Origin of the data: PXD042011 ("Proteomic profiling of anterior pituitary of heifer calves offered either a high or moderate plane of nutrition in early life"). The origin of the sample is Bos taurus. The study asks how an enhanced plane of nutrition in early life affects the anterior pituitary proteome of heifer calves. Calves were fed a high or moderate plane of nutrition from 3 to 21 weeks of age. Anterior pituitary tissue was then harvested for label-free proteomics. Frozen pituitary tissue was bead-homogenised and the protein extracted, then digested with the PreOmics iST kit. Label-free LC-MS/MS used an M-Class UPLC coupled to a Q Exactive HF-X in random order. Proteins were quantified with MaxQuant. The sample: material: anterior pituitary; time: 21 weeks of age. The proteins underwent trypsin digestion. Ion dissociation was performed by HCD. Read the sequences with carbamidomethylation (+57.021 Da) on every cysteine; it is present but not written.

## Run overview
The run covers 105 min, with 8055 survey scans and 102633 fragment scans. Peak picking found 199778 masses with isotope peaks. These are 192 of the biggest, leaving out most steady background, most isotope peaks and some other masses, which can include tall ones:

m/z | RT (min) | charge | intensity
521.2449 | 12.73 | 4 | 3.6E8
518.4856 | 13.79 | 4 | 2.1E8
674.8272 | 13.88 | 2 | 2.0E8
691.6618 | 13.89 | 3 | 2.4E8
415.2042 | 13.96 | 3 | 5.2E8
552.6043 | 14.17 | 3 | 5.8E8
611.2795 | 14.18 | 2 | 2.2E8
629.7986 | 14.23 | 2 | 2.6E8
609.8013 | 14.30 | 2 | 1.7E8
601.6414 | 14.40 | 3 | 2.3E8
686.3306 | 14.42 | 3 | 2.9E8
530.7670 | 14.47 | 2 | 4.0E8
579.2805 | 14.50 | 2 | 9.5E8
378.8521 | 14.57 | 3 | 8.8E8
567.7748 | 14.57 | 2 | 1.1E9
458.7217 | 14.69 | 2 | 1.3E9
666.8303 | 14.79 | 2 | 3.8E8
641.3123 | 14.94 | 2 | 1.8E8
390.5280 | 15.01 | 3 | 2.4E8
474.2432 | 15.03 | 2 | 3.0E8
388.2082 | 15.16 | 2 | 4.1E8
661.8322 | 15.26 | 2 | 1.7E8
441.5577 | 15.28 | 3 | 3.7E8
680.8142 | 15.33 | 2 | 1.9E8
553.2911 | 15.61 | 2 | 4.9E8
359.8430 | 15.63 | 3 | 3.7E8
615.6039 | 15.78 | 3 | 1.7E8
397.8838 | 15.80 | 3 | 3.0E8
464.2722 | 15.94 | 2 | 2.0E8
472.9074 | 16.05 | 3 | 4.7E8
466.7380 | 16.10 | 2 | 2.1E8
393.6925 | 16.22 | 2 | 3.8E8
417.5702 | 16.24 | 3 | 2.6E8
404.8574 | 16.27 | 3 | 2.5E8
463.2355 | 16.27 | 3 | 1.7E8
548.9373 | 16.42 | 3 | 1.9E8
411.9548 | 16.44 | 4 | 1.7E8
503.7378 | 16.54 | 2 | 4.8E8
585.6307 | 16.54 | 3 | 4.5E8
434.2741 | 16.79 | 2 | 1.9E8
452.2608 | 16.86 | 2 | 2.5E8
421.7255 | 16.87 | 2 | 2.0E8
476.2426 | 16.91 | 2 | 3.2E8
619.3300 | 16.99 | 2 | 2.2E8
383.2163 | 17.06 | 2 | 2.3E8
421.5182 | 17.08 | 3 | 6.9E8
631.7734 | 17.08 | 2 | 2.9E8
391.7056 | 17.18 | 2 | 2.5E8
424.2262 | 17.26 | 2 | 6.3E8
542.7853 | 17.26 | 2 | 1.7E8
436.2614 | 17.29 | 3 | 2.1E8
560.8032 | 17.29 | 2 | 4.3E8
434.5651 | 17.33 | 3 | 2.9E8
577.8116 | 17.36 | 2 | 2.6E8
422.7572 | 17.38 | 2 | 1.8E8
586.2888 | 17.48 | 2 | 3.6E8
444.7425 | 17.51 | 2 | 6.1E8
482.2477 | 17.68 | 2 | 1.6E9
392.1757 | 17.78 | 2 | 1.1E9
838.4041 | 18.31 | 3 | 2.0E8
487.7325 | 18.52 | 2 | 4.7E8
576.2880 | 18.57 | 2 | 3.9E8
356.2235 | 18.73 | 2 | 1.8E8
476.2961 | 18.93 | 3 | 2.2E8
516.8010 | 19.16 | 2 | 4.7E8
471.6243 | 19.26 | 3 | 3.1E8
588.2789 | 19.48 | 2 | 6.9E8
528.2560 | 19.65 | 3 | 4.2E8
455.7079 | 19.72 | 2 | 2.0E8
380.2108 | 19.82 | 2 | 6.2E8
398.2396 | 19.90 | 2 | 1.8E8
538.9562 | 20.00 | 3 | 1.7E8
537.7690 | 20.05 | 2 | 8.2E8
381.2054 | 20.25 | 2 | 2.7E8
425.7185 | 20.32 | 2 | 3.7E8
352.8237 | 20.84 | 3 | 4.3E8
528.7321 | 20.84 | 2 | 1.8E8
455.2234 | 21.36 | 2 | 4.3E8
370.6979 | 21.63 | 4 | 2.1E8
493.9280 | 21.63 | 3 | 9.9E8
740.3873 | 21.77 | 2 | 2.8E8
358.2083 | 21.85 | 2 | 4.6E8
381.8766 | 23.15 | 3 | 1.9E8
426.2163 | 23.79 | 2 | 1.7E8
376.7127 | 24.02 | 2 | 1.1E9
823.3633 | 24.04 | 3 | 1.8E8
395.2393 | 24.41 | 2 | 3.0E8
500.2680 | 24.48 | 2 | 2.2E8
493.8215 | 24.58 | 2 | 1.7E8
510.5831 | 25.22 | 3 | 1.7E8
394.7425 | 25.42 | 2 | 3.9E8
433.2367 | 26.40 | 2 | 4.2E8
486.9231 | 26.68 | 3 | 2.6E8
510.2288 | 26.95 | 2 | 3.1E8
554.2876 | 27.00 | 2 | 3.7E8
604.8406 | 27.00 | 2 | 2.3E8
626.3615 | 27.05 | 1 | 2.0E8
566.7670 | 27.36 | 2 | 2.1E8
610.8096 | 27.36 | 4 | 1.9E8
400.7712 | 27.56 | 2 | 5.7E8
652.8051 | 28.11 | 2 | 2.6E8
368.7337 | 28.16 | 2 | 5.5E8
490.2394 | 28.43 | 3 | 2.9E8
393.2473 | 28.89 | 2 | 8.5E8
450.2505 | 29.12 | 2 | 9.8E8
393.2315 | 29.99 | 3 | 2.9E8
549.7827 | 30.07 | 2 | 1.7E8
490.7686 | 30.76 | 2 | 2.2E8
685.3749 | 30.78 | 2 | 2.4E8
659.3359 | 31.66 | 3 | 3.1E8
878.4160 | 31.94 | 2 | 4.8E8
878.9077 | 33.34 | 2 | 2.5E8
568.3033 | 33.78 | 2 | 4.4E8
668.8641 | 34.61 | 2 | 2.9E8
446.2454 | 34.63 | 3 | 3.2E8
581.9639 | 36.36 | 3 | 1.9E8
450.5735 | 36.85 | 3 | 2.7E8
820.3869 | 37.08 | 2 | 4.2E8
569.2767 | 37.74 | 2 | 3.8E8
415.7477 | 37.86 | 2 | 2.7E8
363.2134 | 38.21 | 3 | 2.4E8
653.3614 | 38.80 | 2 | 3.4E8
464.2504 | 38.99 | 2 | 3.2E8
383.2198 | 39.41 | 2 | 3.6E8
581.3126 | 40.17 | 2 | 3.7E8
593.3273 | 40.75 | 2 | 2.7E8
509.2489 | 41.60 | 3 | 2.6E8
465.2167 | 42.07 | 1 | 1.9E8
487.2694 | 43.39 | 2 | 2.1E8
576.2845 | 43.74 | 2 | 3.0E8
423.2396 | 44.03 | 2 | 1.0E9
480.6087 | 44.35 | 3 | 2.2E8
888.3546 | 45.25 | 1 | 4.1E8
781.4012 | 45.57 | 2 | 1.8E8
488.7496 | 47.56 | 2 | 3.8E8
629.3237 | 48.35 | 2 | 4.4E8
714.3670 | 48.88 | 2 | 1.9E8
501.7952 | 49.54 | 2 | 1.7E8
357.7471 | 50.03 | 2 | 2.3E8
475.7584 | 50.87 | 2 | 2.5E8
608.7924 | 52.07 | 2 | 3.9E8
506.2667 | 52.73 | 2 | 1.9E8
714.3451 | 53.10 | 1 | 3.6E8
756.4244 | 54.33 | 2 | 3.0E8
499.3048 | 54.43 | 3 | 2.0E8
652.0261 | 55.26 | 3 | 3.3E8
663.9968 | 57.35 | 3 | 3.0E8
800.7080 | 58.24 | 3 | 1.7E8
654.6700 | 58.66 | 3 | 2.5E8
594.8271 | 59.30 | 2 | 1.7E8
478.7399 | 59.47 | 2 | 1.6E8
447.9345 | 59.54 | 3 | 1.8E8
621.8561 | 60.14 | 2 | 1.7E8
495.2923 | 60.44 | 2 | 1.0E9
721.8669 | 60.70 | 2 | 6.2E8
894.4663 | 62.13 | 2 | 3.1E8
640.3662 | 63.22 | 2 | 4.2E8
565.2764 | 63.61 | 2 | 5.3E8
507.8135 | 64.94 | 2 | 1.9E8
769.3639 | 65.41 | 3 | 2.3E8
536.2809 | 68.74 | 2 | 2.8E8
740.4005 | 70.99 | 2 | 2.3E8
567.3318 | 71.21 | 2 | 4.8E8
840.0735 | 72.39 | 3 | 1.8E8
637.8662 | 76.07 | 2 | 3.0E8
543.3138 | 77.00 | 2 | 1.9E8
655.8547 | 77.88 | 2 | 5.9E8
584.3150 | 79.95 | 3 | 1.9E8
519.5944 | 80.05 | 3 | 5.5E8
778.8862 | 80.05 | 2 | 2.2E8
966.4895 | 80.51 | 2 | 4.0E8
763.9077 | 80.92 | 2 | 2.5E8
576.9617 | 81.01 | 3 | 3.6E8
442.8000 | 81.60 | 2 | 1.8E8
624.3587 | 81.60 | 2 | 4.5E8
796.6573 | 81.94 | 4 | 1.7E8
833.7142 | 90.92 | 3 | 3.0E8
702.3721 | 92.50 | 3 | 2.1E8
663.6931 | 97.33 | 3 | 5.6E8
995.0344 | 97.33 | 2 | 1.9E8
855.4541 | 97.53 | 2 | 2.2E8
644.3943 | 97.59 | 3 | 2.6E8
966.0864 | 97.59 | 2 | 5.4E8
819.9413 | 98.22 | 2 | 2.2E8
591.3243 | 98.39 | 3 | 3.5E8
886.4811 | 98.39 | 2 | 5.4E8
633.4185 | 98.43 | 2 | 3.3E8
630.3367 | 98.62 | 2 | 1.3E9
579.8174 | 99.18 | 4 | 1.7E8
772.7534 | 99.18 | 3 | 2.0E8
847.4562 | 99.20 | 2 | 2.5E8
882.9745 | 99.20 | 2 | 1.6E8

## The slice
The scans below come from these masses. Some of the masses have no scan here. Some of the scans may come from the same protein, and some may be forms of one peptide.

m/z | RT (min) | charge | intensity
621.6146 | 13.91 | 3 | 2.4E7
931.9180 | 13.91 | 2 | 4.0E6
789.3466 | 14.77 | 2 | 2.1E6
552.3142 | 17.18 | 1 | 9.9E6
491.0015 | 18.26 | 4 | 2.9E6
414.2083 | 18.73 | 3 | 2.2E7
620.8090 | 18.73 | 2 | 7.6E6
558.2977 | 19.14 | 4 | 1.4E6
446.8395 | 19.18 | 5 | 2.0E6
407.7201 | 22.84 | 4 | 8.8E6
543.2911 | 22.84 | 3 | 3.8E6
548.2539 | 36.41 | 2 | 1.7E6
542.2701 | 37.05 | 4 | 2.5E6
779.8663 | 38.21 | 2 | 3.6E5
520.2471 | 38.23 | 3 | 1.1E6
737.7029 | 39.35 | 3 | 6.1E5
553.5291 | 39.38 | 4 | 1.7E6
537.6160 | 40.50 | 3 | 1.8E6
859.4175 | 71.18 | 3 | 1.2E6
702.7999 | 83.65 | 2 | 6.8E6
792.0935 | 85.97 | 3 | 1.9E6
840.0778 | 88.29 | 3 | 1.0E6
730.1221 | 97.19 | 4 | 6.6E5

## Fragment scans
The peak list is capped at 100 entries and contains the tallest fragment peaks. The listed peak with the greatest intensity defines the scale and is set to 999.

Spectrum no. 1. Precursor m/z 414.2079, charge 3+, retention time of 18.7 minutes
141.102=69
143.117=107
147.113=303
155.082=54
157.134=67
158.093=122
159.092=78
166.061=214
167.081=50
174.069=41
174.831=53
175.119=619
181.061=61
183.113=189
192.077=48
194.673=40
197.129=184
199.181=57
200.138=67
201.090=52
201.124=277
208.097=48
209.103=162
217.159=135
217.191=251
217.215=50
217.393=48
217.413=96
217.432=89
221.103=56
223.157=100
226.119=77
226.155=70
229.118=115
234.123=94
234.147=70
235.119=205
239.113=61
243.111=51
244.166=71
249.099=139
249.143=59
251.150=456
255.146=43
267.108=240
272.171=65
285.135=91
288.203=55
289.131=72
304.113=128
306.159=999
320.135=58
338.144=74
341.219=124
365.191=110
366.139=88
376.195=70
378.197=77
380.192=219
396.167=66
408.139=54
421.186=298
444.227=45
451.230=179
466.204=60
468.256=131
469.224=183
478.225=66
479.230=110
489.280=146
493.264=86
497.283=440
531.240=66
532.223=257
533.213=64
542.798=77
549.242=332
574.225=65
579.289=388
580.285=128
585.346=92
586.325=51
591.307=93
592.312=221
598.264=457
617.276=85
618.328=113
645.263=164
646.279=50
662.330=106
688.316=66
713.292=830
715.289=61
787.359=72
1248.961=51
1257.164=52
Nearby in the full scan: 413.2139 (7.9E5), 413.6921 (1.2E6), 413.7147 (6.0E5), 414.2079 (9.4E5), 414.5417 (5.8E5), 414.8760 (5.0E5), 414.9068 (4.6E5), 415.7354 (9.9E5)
Peptide call: IHEAQIQDMR
Confidence: 0.99
Annotated peaks: 158.093 -> y_1-NH3 | 175.119 -> y_1 | 223.157 -> a_2 | 226.119 -> b_4 2+ | 251.150 -> b_2 | 289.131 -> y_2-NH3 | 306.159 -> y_2 | 320.135 -> HEA-H2O internal | 338.144 -> HEA internal | 380.192 -> b_3 | 421.186 -> y_3 | 451.230 -> b_4 | 466.204 -> HEAQ internal | 532.223 -> y_4-NH3 | 549.242 -> y_4 | 579.289 -> b_5 | 662.330 -> y_5

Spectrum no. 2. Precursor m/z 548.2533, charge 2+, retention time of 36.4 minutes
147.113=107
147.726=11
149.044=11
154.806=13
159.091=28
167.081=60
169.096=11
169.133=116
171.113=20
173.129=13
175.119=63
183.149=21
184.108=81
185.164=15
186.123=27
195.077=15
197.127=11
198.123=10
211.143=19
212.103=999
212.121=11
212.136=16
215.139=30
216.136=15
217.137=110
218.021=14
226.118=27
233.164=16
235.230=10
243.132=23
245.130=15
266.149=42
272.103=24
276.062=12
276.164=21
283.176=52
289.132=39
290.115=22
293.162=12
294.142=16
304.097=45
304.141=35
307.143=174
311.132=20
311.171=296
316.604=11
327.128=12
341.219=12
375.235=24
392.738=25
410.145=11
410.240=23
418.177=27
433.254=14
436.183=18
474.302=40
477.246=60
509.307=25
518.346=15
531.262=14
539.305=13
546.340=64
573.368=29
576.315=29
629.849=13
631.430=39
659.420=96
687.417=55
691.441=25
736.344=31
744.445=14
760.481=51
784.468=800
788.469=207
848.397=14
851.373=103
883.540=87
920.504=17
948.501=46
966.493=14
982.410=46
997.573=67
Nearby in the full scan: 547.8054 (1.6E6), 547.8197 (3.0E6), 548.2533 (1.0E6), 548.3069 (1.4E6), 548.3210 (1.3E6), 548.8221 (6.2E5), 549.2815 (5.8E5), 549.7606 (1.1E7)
Peptide call: IMDCVGCLK
Confidence: 0.55
Other possibilities: IMDCVGLCK, probability 0.35
Annotated peaks for the first candidate: 147.113 -> y_1 | 217.137 -> a_2 | 245.130 -> b_2 | 477.246 -> y_4 | 576.315 -> y_5 | 736.344 -> y_6 | 851.373 -> y_7 | 982.410 -> y_8

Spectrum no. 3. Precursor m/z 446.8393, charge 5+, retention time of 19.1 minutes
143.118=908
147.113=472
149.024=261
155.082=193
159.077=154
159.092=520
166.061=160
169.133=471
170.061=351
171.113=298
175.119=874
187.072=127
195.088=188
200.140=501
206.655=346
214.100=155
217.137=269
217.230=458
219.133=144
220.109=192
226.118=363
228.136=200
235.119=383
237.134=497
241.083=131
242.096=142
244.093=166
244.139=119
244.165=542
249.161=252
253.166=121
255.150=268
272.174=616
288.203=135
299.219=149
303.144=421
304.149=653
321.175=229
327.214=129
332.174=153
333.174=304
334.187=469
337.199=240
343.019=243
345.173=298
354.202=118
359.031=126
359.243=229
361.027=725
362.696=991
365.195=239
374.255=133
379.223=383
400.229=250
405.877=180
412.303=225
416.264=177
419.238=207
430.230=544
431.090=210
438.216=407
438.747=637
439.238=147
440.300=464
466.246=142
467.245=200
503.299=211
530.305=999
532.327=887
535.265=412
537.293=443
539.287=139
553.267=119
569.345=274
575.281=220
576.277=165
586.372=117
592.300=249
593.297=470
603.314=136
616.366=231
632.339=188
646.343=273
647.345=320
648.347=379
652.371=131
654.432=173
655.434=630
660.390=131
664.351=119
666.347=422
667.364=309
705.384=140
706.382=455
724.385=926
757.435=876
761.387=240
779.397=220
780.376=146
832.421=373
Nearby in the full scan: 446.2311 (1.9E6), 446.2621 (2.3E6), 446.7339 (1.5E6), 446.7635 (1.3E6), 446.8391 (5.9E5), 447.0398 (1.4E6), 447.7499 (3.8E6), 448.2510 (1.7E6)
Peptide call: LRGIEQAVHSHAVAEEEARK
Confidence: 0.90
Annotated peaks: 147.113 -> y_1 | 253.166 -> b_2-NH3 | 299.219 -> a_3 | 327.214 -> b_3 | 374.255 -> y_3 | 412.303 -> a_4 | 440.300 -> b_4 | 466.246 -> y_8 2+ | 503.299 -> y_4 | 537.293 -> b_10-H2O 2+ | 569.345 -> b_5 | 632.339 -> y_5 | 706.382 -> y_19 3+ | 761.387 -> y_6 | 832.421 -> y_7

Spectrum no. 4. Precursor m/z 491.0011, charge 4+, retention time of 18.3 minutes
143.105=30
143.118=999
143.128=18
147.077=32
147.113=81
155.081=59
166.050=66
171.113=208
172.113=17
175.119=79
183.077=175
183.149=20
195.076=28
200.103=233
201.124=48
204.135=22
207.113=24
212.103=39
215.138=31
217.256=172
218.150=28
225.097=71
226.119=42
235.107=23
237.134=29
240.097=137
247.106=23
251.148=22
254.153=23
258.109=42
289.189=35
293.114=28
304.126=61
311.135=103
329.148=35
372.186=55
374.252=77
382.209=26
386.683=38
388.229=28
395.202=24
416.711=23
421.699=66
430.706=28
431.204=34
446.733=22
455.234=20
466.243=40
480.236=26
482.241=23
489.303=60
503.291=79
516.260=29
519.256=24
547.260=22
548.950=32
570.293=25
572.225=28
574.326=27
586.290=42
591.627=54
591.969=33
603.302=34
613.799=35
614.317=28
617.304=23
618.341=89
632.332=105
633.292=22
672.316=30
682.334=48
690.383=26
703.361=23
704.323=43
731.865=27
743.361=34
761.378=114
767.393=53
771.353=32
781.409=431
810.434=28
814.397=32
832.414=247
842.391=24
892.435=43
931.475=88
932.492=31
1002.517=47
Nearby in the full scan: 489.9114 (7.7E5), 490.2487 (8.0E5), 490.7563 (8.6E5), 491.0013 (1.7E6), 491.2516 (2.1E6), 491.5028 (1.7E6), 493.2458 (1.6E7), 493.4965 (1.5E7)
Relative to scan 3, the neutral mass is about 269.18 Da lighter. Recurring here: that scan's y_1, y_3, y_4, y_5, y_6, y_7 and y_8 2+. Moved by the same mass: that scan's b_4 to 171.113 (b_2 here).
Peptide call: GIEQAVHSHAVAEEEARK
Confidence: 0.99
Annotated peaks: 143.118 -> a_2 | 147.113 -> y_1 | 171.113 -> b_2 | 200.103 -> QA internal | 225.097 -> HS internal | 237.134 -> VH internal | 240.097 -> EQ-H2O internal | 258.109 -> EQ internal | 372.186 -> y_6-H2O 2+ | 374.252 -> y_3 | 395.202 -> AVHS internal | 416.711 -> y_7 2+ | 455.234 -> y_12 3+ | 466.243 -> y_8 2+ | 480.236 -> b_9 2+ | 503.291 -> y_4 | 570.293 -> y_10 2+ | 613.799 -> y_11 2+ | 614.317 -> y_5-H2O | 632.332 -> y_5 | 682.334 -> y_12 2+ | 731.865 -> y_13 2+ | 743.361 -> y_6-H2O | 761.378 -> y_6 | 767.393 -> y_14 2+ | 814.397 -> y_7-H2O | 832.414 -> y_7 | 931.475 -> y_8 | 1002.517 -> y_9

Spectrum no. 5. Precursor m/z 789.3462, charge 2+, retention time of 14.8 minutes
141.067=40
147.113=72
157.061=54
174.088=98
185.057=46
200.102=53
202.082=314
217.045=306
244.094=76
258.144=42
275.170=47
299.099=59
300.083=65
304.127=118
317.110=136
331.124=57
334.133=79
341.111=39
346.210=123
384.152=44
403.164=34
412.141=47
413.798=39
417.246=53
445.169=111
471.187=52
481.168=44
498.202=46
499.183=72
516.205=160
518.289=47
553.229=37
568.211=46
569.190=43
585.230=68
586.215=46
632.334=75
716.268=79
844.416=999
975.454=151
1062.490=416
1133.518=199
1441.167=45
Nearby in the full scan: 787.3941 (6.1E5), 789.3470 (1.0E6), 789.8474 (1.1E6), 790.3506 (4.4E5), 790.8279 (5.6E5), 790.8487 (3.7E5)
Peptide call: NSDQASMPDNTAAQK
Confidence: 0.99
Annotated peaks: 147.113 -> y_1 | 174.088 -> a_2 | 185.057 -> b_2-NH3 | 200.102 -> QA internal | 202.082 -> b_2 | 244.094 -> DQ internal | 258.144 -> y_2-NH3 | 275.170 -> y_2 | 299.099 -> b_3-H2O | 300.083 -> b_3-NH3 | 317.110 -> b_3 | 331.124 -> SDQ internal | 346.210 -> y_3 | 417.246 -> y_4 | 445.169 -> b_4 | 498.202 -> b_5-H2O | 499.183 -> b_5-NH3 | 516.205 -> b_5 | 518.289 -> y_5 | 585.230 -> b_6-H2O | 586.215 -> b_6-NH3 | 632.334 -> y_6 | 716.268 -> b_7-H2O | 844.416 -> y_8 | 975.454 -> y_9 | 1062.490 -> y_10 | 1133.518 -> y_11

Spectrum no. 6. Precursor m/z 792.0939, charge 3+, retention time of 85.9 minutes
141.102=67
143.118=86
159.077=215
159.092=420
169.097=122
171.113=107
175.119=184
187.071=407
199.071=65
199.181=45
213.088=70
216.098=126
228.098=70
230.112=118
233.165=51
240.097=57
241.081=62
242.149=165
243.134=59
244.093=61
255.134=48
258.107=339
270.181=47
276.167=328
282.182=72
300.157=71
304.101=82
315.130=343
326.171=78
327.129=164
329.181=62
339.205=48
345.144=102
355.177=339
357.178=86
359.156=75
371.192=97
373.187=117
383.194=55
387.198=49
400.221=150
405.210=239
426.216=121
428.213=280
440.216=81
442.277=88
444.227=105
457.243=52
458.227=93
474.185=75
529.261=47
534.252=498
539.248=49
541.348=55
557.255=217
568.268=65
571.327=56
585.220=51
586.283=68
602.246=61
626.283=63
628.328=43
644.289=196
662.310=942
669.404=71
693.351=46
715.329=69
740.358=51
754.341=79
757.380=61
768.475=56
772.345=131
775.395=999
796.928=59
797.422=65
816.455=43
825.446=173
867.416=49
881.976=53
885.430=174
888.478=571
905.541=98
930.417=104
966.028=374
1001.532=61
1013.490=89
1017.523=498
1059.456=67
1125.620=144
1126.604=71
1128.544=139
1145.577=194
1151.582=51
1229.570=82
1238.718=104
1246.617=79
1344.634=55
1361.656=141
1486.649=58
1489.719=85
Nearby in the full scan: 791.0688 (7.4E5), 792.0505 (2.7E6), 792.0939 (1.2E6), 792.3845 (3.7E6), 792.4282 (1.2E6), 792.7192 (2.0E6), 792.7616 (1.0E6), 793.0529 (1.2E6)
Peptide call: VSWAPALGPDAALGYHVQVGPLR
Confidence: 0.99
Annotated peaks: 159.092 -> immonium W | 169.097 -> b_2-H2O | 175.119 -> y_1 | 355.177 -> b_3-H2O | 373.187 -> b_3 | 426.216 -> b_4-H2O | 442.277 -> y_4 | 444.227 -> b_4 | 541.348 -> y_5 | 669.404 -> y_6 | 768.475 -> y_7 | 796.928 -> y_15 2+ | 825.446 -> y_16 2+ | 881.976 -> y_17 2+ | 905.541 -> y_8 | 966.028 -> y_19 2+ | 1001.532 -> y_20 2+ | 1125.620 -> y_10 | 1238.718 -> y_11

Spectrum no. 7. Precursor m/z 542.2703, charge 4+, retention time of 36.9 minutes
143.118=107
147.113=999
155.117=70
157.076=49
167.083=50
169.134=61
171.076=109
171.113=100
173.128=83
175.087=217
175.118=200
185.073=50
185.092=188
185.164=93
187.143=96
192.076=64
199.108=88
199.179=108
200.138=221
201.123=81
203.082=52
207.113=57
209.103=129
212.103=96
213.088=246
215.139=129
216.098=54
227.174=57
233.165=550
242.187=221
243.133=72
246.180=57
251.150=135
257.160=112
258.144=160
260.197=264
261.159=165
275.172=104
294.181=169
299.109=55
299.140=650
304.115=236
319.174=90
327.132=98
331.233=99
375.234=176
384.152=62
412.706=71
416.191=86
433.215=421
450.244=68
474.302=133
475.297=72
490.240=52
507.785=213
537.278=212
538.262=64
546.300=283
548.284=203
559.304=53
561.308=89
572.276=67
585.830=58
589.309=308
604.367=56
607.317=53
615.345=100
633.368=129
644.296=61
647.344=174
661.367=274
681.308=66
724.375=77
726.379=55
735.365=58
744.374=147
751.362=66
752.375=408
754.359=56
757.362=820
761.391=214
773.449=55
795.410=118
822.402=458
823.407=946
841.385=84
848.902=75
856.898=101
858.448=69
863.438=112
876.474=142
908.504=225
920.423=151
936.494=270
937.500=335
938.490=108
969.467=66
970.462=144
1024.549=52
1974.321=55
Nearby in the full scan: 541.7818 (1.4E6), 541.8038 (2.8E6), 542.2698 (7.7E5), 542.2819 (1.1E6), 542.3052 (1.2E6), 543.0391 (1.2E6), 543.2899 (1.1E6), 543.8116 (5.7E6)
Peptide call: unassigned

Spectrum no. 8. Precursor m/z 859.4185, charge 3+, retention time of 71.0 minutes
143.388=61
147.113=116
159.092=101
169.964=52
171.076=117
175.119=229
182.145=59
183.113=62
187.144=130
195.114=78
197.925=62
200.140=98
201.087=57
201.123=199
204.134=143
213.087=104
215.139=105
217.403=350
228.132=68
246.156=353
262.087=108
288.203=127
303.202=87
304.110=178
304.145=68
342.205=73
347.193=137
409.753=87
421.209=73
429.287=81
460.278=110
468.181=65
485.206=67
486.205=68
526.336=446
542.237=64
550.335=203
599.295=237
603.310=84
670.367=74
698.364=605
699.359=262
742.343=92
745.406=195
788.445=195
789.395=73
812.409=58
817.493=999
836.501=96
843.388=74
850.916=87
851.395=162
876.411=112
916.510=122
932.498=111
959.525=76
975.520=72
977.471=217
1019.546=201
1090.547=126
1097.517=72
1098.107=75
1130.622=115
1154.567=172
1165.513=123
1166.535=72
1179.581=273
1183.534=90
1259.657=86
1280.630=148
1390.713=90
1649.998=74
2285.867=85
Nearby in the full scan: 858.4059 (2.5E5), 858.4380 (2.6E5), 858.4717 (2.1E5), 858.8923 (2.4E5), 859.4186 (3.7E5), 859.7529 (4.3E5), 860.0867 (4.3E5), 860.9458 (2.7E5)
Peptide call: YNAHLVPEDGSLTCSDPGIYVLR
Confidence: 0.99
Annotated peaks: 175.119 -> y_1 | 288.203 -> y_2 | 486.205 -> b_4 | 550.335 -> y_4 | 599.295 -> b_5 | 670.367 -> a_6 | 698.364 -> b_6 | 817.493 -> y_7 | 1019.546 -> y_9 | 1179.581 -> y_10 | 1183.534 -> b_11 | 1280.630 -> y_11

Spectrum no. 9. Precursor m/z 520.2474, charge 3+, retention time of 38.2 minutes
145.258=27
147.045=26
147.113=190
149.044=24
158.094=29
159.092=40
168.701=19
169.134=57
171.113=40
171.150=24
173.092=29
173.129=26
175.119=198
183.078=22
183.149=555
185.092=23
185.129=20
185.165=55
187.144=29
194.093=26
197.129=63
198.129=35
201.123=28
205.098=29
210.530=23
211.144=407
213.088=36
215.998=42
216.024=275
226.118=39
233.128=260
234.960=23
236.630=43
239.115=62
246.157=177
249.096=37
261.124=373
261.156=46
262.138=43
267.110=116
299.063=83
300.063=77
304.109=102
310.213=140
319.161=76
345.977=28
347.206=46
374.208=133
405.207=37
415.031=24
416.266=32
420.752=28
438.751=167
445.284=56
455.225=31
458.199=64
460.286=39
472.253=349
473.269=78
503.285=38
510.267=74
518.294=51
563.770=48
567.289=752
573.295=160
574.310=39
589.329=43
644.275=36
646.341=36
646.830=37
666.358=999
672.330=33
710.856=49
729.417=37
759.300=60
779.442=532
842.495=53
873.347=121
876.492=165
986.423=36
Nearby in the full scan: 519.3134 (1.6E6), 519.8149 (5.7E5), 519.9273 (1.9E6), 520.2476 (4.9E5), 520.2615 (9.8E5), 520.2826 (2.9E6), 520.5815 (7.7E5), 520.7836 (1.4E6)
Peptide call: DRGEWDNLTPEAR
Confidence: 0.99
Annotated peaks: 158.094 -> y_1-NH3 | 159.092 -> immonium W | 175.119 -> y_1 | 236.630 -> y_4 2+ | 246.157 -> y_2 | 455.225 -> y_4-NH3 | 458.199 -> b_4 | 472.253 -> y_4 | 573.295 -> y_5 | 644.275 -> b_5 | 759.300 -> b_6 | 873.347 -> b_7 | 986.423 -> b_8

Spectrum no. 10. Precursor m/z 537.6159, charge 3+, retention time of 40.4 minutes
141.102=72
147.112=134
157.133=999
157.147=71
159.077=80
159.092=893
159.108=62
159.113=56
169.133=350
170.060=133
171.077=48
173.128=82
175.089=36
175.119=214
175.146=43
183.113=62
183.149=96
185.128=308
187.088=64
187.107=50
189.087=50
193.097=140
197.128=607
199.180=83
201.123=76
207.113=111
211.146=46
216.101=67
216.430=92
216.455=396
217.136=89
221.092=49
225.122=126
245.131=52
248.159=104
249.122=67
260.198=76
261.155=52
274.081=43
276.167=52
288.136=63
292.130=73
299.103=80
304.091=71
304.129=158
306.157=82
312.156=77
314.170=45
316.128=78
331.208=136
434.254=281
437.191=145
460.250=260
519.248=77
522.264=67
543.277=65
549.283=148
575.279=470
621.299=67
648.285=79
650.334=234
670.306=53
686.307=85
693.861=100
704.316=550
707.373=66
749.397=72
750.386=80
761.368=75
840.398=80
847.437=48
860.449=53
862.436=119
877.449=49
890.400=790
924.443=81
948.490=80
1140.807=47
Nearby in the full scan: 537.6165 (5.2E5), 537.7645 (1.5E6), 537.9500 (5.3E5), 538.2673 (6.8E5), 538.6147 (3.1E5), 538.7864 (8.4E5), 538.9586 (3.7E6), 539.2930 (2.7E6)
Peptide call: (pyro)-QISTLHAQVTDMRK
Confidence: 0.99
Annotated peaks: 147.112 -> y_1 | 197.128 -> a_2 | 207.113 -> b_2-H2O | 225.122 -> b_2 | 312.156 -> b_3 | 434.254 -> y_3 | 543.277 -> y_9 2+ | 549.283 -> y_4 | 650.334 -> y_5 | 693.861 -> y_12 2+ | 749.397 -> y_6 | 862.436 -> b_8 | 877.449 -> y_7 | 948.490 -> y_8
Likely co-fragmented peptide: ALWEDEGVR (2+, m/z 537.76): 175.119 -> y_1 | 185.128 -> b_2 | 331.208 -> y_3 | 460.250 -> y_4 | 575.279 -> y_5 | 704.316 -> y_6 | 890.400 -> y_7

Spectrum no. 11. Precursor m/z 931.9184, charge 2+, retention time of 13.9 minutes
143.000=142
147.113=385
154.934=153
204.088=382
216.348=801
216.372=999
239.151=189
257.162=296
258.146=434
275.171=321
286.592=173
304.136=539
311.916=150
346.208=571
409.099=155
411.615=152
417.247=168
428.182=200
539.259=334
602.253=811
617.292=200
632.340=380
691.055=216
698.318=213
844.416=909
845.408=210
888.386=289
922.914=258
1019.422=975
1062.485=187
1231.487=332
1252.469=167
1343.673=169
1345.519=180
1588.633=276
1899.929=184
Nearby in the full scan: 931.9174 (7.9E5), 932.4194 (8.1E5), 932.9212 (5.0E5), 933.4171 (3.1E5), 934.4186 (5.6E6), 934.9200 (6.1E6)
Against scan 5, this peptide measures about 285.14 Da heavier. The peaks in common include that scan's y_1, y_2, y_3, y_4, y_6, y_8 and y_10. Shifted by that mass: that scan's b_3 to 602.253 (b_5 here).
Peptide call: ERNSDQASMPDNTAAQK
Confidence: 0.99
Annotated peaks: 147.113 -> y_1 | 257.162 -> y_2-H2O | 258.146 -> y_2-NH3 | 275.171 -> y_2 | 346.208 -> y_3 | 417.247 -> y_4 | 602.253 -> b_5 | 632.340 -> y_6 | 844.416 -> y_8 | 888.386 -> b_8 | 922.914 -> precursor-H2O 2+ | 1019.422 -> b_9 | 1062.485 -> y_10 | 1231.487 -> b_11 | 1345.519 -> b_12

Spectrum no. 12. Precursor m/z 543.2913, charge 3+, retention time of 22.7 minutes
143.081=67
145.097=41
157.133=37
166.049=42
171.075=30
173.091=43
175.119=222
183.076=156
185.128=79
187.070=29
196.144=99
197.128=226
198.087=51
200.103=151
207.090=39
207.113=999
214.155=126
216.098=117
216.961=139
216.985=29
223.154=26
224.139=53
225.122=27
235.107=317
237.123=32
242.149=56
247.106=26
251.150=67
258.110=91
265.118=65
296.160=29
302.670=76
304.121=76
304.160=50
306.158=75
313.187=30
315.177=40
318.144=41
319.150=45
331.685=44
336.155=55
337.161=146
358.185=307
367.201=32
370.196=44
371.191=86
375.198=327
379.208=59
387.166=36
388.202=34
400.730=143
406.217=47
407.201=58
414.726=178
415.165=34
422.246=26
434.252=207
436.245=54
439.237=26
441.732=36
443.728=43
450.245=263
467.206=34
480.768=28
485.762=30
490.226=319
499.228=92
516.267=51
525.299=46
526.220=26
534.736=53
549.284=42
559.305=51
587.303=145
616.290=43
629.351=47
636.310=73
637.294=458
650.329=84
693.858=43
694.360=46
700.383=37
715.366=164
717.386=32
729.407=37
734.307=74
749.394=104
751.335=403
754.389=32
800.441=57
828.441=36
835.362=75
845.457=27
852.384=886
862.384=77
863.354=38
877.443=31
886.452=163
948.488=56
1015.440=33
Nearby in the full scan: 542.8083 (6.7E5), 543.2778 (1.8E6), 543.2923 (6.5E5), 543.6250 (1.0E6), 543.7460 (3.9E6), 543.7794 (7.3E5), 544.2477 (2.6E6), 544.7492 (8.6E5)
Compared with scan 10, this peptide measures about 17.03 Da heavier. Recurring here: scan 10's y_3, y_4, y_5, y_6, y_7, y_8 and y_12 2+. Moved by the same mass: scan 10's b_2 to 242.149.
Peptide call: QISTLHAQVTDMRK
Confidence: 0.90
Annotated peaks: 214.155 -> a_2 | 224.139 -> b_2-H2O | 225.122 -> b_2-NH3 | 242.149 -> b_2 | 331.685 -> b_6-H2O 2+ | 367.201 -> b_7-H2O 2+ | 375.198 -> y_6 2+ | 434.252 -> y_3 | 439.237 -> y_7 2+ | 480.768 -> b_9-H2O 2+ | 525.299 -> b_5-H2O | 549.284 -> y_4 | 650.329 -> y_5 | 693.858 -> y_12 2+ | 694.360 -> y_12 2+ isotope | 749.394 -> y_6 | 877.443 -> y_7 | 948.488 -> y_8

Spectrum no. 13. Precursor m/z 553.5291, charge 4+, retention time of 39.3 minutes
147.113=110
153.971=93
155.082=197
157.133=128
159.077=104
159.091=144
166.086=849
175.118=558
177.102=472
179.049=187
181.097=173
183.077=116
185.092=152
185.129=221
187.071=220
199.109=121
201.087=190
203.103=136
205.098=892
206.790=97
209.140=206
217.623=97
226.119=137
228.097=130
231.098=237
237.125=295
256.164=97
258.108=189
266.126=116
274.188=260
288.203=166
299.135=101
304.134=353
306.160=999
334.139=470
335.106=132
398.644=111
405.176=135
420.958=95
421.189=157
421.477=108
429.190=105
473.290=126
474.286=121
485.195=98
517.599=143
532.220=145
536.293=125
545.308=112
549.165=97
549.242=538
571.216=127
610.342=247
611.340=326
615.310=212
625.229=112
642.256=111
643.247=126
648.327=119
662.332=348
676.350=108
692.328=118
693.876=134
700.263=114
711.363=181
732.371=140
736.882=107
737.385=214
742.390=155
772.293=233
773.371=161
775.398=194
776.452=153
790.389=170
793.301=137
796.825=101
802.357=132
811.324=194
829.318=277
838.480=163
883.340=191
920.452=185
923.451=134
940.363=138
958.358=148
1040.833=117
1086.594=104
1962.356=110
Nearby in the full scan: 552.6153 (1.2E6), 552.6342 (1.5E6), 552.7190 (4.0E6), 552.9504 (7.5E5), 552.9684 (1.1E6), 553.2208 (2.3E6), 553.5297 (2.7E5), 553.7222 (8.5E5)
Against scan 1, the neutral mass is about 970.49 Da heavier. Recurring here: scan 1's y_1, y_2, y_3, y_4 and y_5. Moved by the same mass, divided by the ion's charge: scan 1's b_4 2+ to 711.363 (b_12 2+ here).
Peptide call: RTLEDEARIHEAQIQDMR
Confidence: 0.90
Annotated peaks: 175.118 -> y_1 | 306.160 -> y_2 | 421.189 -> y_3 | 532.220 -> y_4-NH3 | 536.293 -> RIHE internal | 549.242 -> y_4 | 615.310 -> b_5 | 662.332 -> y_5 | 711.363 -> b_12 2+ | 773.371 -> y_6-NH3 | 775.398 -> b_13 2+ | 790.389 -> y_6

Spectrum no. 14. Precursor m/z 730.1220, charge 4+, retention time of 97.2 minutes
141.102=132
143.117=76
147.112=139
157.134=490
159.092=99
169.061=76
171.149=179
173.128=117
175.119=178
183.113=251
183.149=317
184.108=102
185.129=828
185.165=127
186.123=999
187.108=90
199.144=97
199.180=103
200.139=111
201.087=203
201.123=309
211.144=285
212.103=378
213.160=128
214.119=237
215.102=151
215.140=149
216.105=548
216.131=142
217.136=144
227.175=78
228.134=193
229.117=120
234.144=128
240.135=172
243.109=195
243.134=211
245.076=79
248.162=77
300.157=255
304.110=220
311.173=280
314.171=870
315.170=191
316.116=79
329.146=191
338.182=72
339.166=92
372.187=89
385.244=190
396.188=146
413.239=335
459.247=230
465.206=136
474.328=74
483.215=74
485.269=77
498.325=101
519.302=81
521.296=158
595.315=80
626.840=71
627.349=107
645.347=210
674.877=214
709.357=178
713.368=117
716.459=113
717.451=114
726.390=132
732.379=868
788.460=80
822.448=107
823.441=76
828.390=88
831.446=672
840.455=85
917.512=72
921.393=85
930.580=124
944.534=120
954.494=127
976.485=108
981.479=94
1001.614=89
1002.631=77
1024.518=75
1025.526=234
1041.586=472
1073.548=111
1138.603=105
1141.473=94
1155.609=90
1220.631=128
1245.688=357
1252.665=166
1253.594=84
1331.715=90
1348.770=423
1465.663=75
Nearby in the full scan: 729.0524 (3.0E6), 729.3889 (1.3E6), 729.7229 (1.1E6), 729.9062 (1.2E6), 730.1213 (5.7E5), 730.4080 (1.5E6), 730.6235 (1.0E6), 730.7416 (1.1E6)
Peptide call: LAEVLEAVMPHMDQTPNPLVSSVFHR
Confidence: 0.99
Annotated peaks: 157.134 -> a_2 | 175.119 -> y_1 | 185.129 -> b_2 | 300.157 -> AEV internal | 314.171 -> b_3 | 385.244 -> a_4 | 413.239 -> b_4 | 459.247 -> y_3 | 521.296 -> y_9 2+ | 626.840 -> y_11 2+ | 645.347 -> y_5 | 732.379 -> y_6 | 831.446 -> y_7 | 944.534 -> y_8 | 981.479 -> y_17 2+ | 1041.586 -> y_9 | 1138.603 -> y_10-NH3
Likely co-fragmented peptide: QGGLGSINIPLLADLNHQISK (3+, m/z 730.07): 147.112 -> y_1 | 234.144 -> y_2 | 243.109 -> b_3 | 726.390 -> y_6 | 840.455 -> b_9 | 954.494 -> y_8

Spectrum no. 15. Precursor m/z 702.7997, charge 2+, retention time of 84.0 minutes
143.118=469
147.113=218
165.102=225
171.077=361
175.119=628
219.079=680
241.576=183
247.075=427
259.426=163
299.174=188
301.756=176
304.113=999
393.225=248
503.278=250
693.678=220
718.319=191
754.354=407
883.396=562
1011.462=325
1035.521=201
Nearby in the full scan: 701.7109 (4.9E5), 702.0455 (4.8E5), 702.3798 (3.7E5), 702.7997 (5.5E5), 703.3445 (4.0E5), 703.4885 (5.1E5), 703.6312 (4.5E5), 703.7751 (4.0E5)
Peptide call: DMFQETMEAFR
Confidence: 0.99
Annotated peaks: 175.119 -> y_1 | 219.079 -> a_2 | 247.075 -> b_2 | 393.225 -> y_3 | 754.354 -> y_6 | 883.396 -> y_7 | 1011.462 -> y_8

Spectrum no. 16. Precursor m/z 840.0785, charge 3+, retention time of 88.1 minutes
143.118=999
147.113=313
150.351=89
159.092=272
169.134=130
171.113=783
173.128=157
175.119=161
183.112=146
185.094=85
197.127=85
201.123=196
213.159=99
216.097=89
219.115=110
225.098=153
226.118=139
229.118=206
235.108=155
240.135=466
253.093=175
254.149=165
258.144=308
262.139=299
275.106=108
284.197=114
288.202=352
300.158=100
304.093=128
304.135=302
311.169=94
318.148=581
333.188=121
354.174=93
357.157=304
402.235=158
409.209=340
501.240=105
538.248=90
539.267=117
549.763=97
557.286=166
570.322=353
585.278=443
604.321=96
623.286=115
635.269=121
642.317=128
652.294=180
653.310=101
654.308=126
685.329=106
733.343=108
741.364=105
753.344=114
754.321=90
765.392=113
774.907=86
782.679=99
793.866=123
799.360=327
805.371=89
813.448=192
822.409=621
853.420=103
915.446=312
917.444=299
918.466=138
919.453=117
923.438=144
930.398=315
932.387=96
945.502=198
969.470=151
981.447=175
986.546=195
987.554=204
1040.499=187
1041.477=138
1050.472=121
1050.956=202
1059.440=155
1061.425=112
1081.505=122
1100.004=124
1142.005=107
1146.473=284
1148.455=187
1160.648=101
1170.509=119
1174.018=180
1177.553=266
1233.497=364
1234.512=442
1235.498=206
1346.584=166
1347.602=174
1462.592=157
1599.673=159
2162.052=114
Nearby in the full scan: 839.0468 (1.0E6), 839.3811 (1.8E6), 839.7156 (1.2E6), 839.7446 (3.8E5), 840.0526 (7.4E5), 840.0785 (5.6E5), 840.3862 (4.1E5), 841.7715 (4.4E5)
Peptide call: GSILDAMWPQQLHASEVTSSGFR isolated at M+1
Confidence: 0.90
Annotated peaks: 159.092 -> immonium W | 175.119 -> y_1 | 240.135 -> b_3-H2O | 258.144 -> b_3 | 557.286 -> b_6 | 822.409 -> y_15 2+ | 915.446 -> y_16 2+ | 923.438 -> b_17-H2O 2+ | 969.470 -> y_9 | 1040.499 -> y_10 | 1081.505 -> b_10-H2O | 1177.553 -> y_11

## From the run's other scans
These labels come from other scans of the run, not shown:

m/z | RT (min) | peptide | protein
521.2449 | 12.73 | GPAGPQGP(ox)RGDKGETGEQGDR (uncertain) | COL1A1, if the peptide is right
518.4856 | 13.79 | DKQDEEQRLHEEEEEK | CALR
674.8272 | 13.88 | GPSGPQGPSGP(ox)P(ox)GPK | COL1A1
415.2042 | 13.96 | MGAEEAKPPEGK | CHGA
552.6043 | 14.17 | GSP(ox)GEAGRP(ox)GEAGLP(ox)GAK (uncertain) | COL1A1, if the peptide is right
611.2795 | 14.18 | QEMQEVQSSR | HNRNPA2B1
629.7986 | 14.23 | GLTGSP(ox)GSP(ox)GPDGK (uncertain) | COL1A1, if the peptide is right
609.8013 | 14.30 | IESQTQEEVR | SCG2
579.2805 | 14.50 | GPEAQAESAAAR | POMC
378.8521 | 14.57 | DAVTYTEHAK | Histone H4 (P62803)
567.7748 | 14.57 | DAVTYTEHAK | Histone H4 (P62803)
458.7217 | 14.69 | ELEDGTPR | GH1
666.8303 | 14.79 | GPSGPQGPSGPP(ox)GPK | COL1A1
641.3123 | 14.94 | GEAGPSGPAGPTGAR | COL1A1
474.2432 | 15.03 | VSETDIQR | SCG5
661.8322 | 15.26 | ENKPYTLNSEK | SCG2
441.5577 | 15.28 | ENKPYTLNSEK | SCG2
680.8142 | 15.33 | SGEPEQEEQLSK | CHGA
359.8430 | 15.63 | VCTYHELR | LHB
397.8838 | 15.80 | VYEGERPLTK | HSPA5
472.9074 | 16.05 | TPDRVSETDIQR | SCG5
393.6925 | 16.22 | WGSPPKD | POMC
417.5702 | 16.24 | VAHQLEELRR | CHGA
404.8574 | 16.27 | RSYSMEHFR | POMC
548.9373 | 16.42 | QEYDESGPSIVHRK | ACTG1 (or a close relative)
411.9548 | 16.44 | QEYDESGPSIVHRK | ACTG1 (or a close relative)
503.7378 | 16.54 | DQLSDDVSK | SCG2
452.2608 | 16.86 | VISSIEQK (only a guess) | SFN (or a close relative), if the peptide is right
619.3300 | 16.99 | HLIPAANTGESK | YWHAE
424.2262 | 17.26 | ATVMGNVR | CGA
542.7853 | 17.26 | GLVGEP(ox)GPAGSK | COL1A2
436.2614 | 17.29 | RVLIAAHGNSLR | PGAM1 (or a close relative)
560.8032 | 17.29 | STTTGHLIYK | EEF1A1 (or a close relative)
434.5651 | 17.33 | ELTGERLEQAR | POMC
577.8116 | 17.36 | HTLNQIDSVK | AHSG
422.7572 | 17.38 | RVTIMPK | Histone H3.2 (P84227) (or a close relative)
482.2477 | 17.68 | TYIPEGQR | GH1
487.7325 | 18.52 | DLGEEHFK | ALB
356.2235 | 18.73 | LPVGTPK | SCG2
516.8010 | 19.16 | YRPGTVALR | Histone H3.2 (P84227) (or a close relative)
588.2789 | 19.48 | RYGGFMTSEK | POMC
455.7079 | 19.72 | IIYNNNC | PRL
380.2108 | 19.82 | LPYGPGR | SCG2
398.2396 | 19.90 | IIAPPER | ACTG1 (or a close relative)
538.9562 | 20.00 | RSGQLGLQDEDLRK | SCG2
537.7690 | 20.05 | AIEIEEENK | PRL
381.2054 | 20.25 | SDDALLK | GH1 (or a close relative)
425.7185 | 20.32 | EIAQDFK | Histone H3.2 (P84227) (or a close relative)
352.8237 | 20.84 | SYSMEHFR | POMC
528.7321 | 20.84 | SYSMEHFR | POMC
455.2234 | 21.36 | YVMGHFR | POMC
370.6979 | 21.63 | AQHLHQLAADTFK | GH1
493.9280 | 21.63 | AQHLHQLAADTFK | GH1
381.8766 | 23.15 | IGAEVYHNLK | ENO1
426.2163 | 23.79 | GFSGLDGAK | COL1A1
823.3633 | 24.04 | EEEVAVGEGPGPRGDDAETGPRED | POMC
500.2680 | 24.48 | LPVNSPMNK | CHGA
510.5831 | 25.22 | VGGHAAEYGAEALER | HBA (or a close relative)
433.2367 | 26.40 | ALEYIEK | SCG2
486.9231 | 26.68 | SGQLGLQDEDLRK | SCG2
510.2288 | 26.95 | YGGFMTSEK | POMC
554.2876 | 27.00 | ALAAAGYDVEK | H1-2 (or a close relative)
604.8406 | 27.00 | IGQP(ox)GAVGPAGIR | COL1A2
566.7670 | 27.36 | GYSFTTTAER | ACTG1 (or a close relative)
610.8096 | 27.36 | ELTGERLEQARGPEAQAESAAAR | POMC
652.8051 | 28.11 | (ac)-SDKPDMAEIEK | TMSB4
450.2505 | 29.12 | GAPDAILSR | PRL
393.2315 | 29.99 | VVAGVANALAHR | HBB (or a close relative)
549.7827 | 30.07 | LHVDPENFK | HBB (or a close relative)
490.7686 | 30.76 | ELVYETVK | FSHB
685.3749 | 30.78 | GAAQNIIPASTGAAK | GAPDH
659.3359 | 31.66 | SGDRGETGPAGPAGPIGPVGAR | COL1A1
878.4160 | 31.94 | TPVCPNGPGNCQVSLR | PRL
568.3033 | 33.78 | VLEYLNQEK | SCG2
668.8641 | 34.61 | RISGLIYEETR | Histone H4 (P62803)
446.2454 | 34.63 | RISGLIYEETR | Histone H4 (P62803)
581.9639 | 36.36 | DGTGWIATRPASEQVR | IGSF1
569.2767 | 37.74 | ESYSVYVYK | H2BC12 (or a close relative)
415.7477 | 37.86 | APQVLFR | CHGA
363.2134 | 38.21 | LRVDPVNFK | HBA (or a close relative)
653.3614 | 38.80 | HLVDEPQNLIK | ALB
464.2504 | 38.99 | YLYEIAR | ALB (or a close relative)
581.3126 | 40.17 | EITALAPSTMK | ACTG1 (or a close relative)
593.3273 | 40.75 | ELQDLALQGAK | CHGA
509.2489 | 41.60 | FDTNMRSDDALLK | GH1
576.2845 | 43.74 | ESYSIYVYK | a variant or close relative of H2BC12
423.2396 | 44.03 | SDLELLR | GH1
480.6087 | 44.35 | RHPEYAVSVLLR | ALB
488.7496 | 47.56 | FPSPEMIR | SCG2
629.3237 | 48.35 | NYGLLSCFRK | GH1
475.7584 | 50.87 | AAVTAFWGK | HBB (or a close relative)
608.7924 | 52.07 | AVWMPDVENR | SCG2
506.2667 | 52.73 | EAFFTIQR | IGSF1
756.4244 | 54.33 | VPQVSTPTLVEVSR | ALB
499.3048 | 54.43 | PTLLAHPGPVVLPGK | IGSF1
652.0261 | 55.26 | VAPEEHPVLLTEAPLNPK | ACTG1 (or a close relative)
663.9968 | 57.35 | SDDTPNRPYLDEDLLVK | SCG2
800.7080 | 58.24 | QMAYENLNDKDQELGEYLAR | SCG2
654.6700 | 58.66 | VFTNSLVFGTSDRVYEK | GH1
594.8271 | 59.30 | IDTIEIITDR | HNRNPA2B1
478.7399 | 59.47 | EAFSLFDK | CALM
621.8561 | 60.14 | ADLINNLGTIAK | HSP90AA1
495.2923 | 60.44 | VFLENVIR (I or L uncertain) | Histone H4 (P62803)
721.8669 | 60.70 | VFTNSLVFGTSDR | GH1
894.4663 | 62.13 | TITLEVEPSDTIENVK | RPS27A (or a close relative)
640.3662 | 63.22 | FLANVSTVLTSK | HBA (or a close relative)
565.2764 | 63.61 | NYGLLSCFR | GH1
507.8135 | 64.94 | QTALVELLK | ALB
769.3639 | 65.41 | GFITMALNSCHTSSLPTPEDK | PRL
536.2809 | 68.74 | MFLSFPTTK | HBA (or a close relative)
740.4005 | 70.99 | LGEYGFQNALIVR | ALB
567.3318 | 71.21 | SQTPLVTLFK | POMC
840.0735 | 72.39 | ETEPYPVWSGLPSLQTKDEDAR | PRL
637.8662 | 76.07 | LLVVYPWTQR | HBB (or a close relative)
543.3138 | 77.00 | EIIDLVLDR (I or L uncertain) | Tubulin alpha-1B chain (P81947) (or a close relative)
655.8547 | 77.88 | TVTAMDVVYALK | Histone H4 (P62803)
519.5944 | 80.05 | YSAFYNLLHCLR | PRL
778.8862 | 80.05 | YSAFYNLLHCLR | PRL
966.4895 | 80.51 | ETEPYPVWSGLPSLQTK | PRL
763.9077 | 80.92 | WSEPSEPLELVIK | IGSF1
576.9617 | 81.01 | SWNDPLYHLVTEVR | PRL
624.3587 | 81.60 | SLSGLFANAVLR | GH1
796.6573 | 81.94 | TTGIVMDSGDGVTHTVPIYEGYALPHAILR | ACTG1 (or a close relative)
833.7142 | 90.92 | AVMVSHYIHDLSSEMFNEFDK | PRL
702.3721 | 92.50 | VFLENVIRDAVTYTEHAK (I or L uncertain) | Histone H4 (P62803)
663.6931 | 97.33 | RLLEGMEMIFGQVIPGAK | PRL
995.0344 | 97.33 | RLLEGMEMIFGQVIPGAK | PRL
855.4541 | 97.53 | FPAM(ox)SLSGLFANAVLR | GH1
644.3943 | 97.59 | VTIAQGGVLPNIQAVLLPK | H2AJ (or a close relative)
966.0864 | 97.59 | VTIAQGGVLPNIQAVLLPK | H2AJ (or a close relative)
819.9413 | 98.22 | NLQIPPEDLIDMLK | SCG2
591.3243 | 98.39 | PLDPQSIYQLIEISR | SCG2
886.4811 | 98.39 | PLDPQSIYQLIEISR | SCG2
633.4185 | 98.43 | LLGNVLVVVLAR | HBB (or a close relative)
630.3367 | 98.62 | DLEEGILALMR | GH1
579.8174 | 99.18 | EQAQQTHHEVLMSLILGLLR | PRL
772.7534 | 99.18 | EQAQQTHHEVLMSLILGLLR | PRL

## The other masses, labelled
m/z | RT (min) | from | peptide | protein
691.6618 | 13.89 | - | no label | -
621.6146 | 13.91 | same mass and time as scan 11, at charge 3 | ERNSDQASMPDNTAAQK | MYH9
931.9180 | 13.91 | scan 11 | ERNSDQASMPDNTAAQK | MYH9
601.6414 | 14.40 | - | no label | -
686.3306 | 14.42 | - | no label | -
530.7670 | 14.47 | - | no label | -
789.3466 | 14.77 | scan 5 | NSDQASMPDNTAAQK | MYH9
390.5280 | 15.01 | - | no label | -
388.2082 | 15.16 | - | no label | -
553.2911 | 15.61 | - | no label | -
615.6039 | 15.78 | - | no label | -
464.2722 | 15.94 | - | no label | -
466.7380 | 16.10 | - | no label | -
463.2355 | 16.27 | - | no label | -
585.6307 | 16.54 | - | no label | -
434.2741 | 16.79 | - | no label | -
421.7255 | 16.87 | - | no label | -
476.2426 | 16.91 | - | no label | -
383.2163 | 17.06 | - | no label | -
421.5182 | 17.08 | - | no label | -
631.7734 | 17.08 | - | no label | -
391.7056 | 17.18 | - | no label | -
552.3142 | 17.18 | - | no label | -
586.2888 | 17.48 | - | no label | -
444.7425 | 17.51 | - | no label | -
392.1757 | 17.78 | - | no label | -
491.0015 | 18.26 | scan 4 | GIEQAVHSHAVAEEEARK | a variant or close relative of IMMT
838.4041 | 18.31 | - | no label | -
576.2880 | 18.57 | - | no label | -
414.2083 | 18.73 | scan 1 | IHEAQIQDMR | MYH9
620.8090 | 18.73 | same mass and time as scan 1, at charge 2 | IHEAQIQDMR | MYH9
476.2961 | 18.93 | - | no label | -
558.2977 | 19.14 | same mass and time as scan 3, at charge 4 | LRGIEQAVHSHAVAEEEARK | a variant or close relative of IMMT
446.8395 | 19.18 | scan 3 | LRGIEQAVHSHAVAEEEARK | a variant or close relative of IMMT
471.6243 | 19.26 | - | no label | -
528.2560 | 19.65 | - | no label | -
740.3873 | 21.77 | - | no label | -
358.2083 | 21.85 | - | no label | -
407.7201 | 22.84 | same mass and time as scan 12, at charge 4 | QISTLHAQVTDMRK | MYH9
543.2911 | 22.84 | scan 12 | QISTLHAQVTDMRK | MYH9
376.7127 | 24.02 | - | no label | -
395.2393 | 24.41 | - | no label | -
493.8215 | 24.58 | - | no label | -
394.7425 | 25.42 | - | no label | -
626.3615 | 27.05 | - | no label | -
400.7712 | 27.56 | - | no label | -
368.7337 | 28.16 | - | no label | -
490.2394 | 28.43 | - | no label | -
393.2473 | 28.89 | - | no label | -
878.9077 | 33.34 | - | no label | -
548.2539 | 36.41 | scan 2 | IMDCVGCLK (uncertain) | ERO1A, if the peptide is right
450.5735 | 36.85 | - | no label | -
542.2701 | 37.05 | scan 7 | no label | -
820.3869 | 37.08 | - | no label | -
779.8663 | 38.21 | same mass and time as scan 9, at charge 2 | DRGEWDNLTPEAR | UBE4A
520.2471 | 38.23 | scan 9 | DRGEWDNLTPEAR | UBE4A
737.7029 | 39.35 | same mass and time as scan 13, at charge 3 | RTLEDEARIHEAQIQDMR | MYH9
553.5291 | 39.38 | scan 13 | RTLEDEARIHEAQIQDMR | MYH9
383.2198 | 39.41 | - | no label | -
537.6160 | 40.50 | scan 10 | (pyro)-QISTLHAQVTDMRK | MYH9
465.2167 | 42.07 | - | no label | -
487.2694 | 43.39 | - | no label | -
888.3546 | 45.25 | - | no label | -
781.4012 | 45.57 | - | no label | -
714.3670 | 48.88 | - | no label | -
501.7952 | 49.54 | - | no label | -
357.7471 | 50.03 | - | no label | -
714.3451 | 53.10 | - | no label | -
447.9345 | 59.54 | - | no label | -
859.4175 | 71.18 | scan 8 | YNAHLVPEDGSLTCSDPGIYVLR | SEC14L2
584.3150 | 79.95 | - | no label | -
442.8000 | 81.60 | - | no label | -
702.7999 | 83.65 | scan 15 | DMFQETMEAFR | MYH9
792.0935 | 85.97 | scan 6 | VSWAPALGPDAALGYHVQVGPLR | VWA1
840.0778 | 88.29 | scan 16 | GSILDAMWPQQLHASEVTSSGFR isolated at M+1 | VWA1
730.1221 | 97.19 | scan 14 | LAEVLEAVMPHMDQTPNPLVSSVFHR | UBE4A
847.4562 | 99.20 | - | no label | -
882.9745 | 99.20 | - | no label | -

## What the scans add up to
- Scans 1, 5, 10, 11, 12, 13 and 15: 6 peptides of Myosin-9 (MYH9, F1MQ37). These scans cover residues 317-327, 357-373, 1174-1191 and 1358-1371 of its 1965 residues.
- Scans 3 and 4: 2 peptides of MICOS complex subunit MIC60 (IMMT, F1MXX0) or of its close relatives.
- Scans 6 and 16: 2 peptides of von Willebrand factor A domain-containing protein 1 (VWA1, A6QLN9). These scans cover residues 205-227 and 321-343 of its 413 residues.
- Scans 9 and 14: 2 peptides of Ubiquitin conjugation factor E4 A (UBE4A, A5PKG6). These scans cover residues 680-705 and 817-829 of its 1067 residues.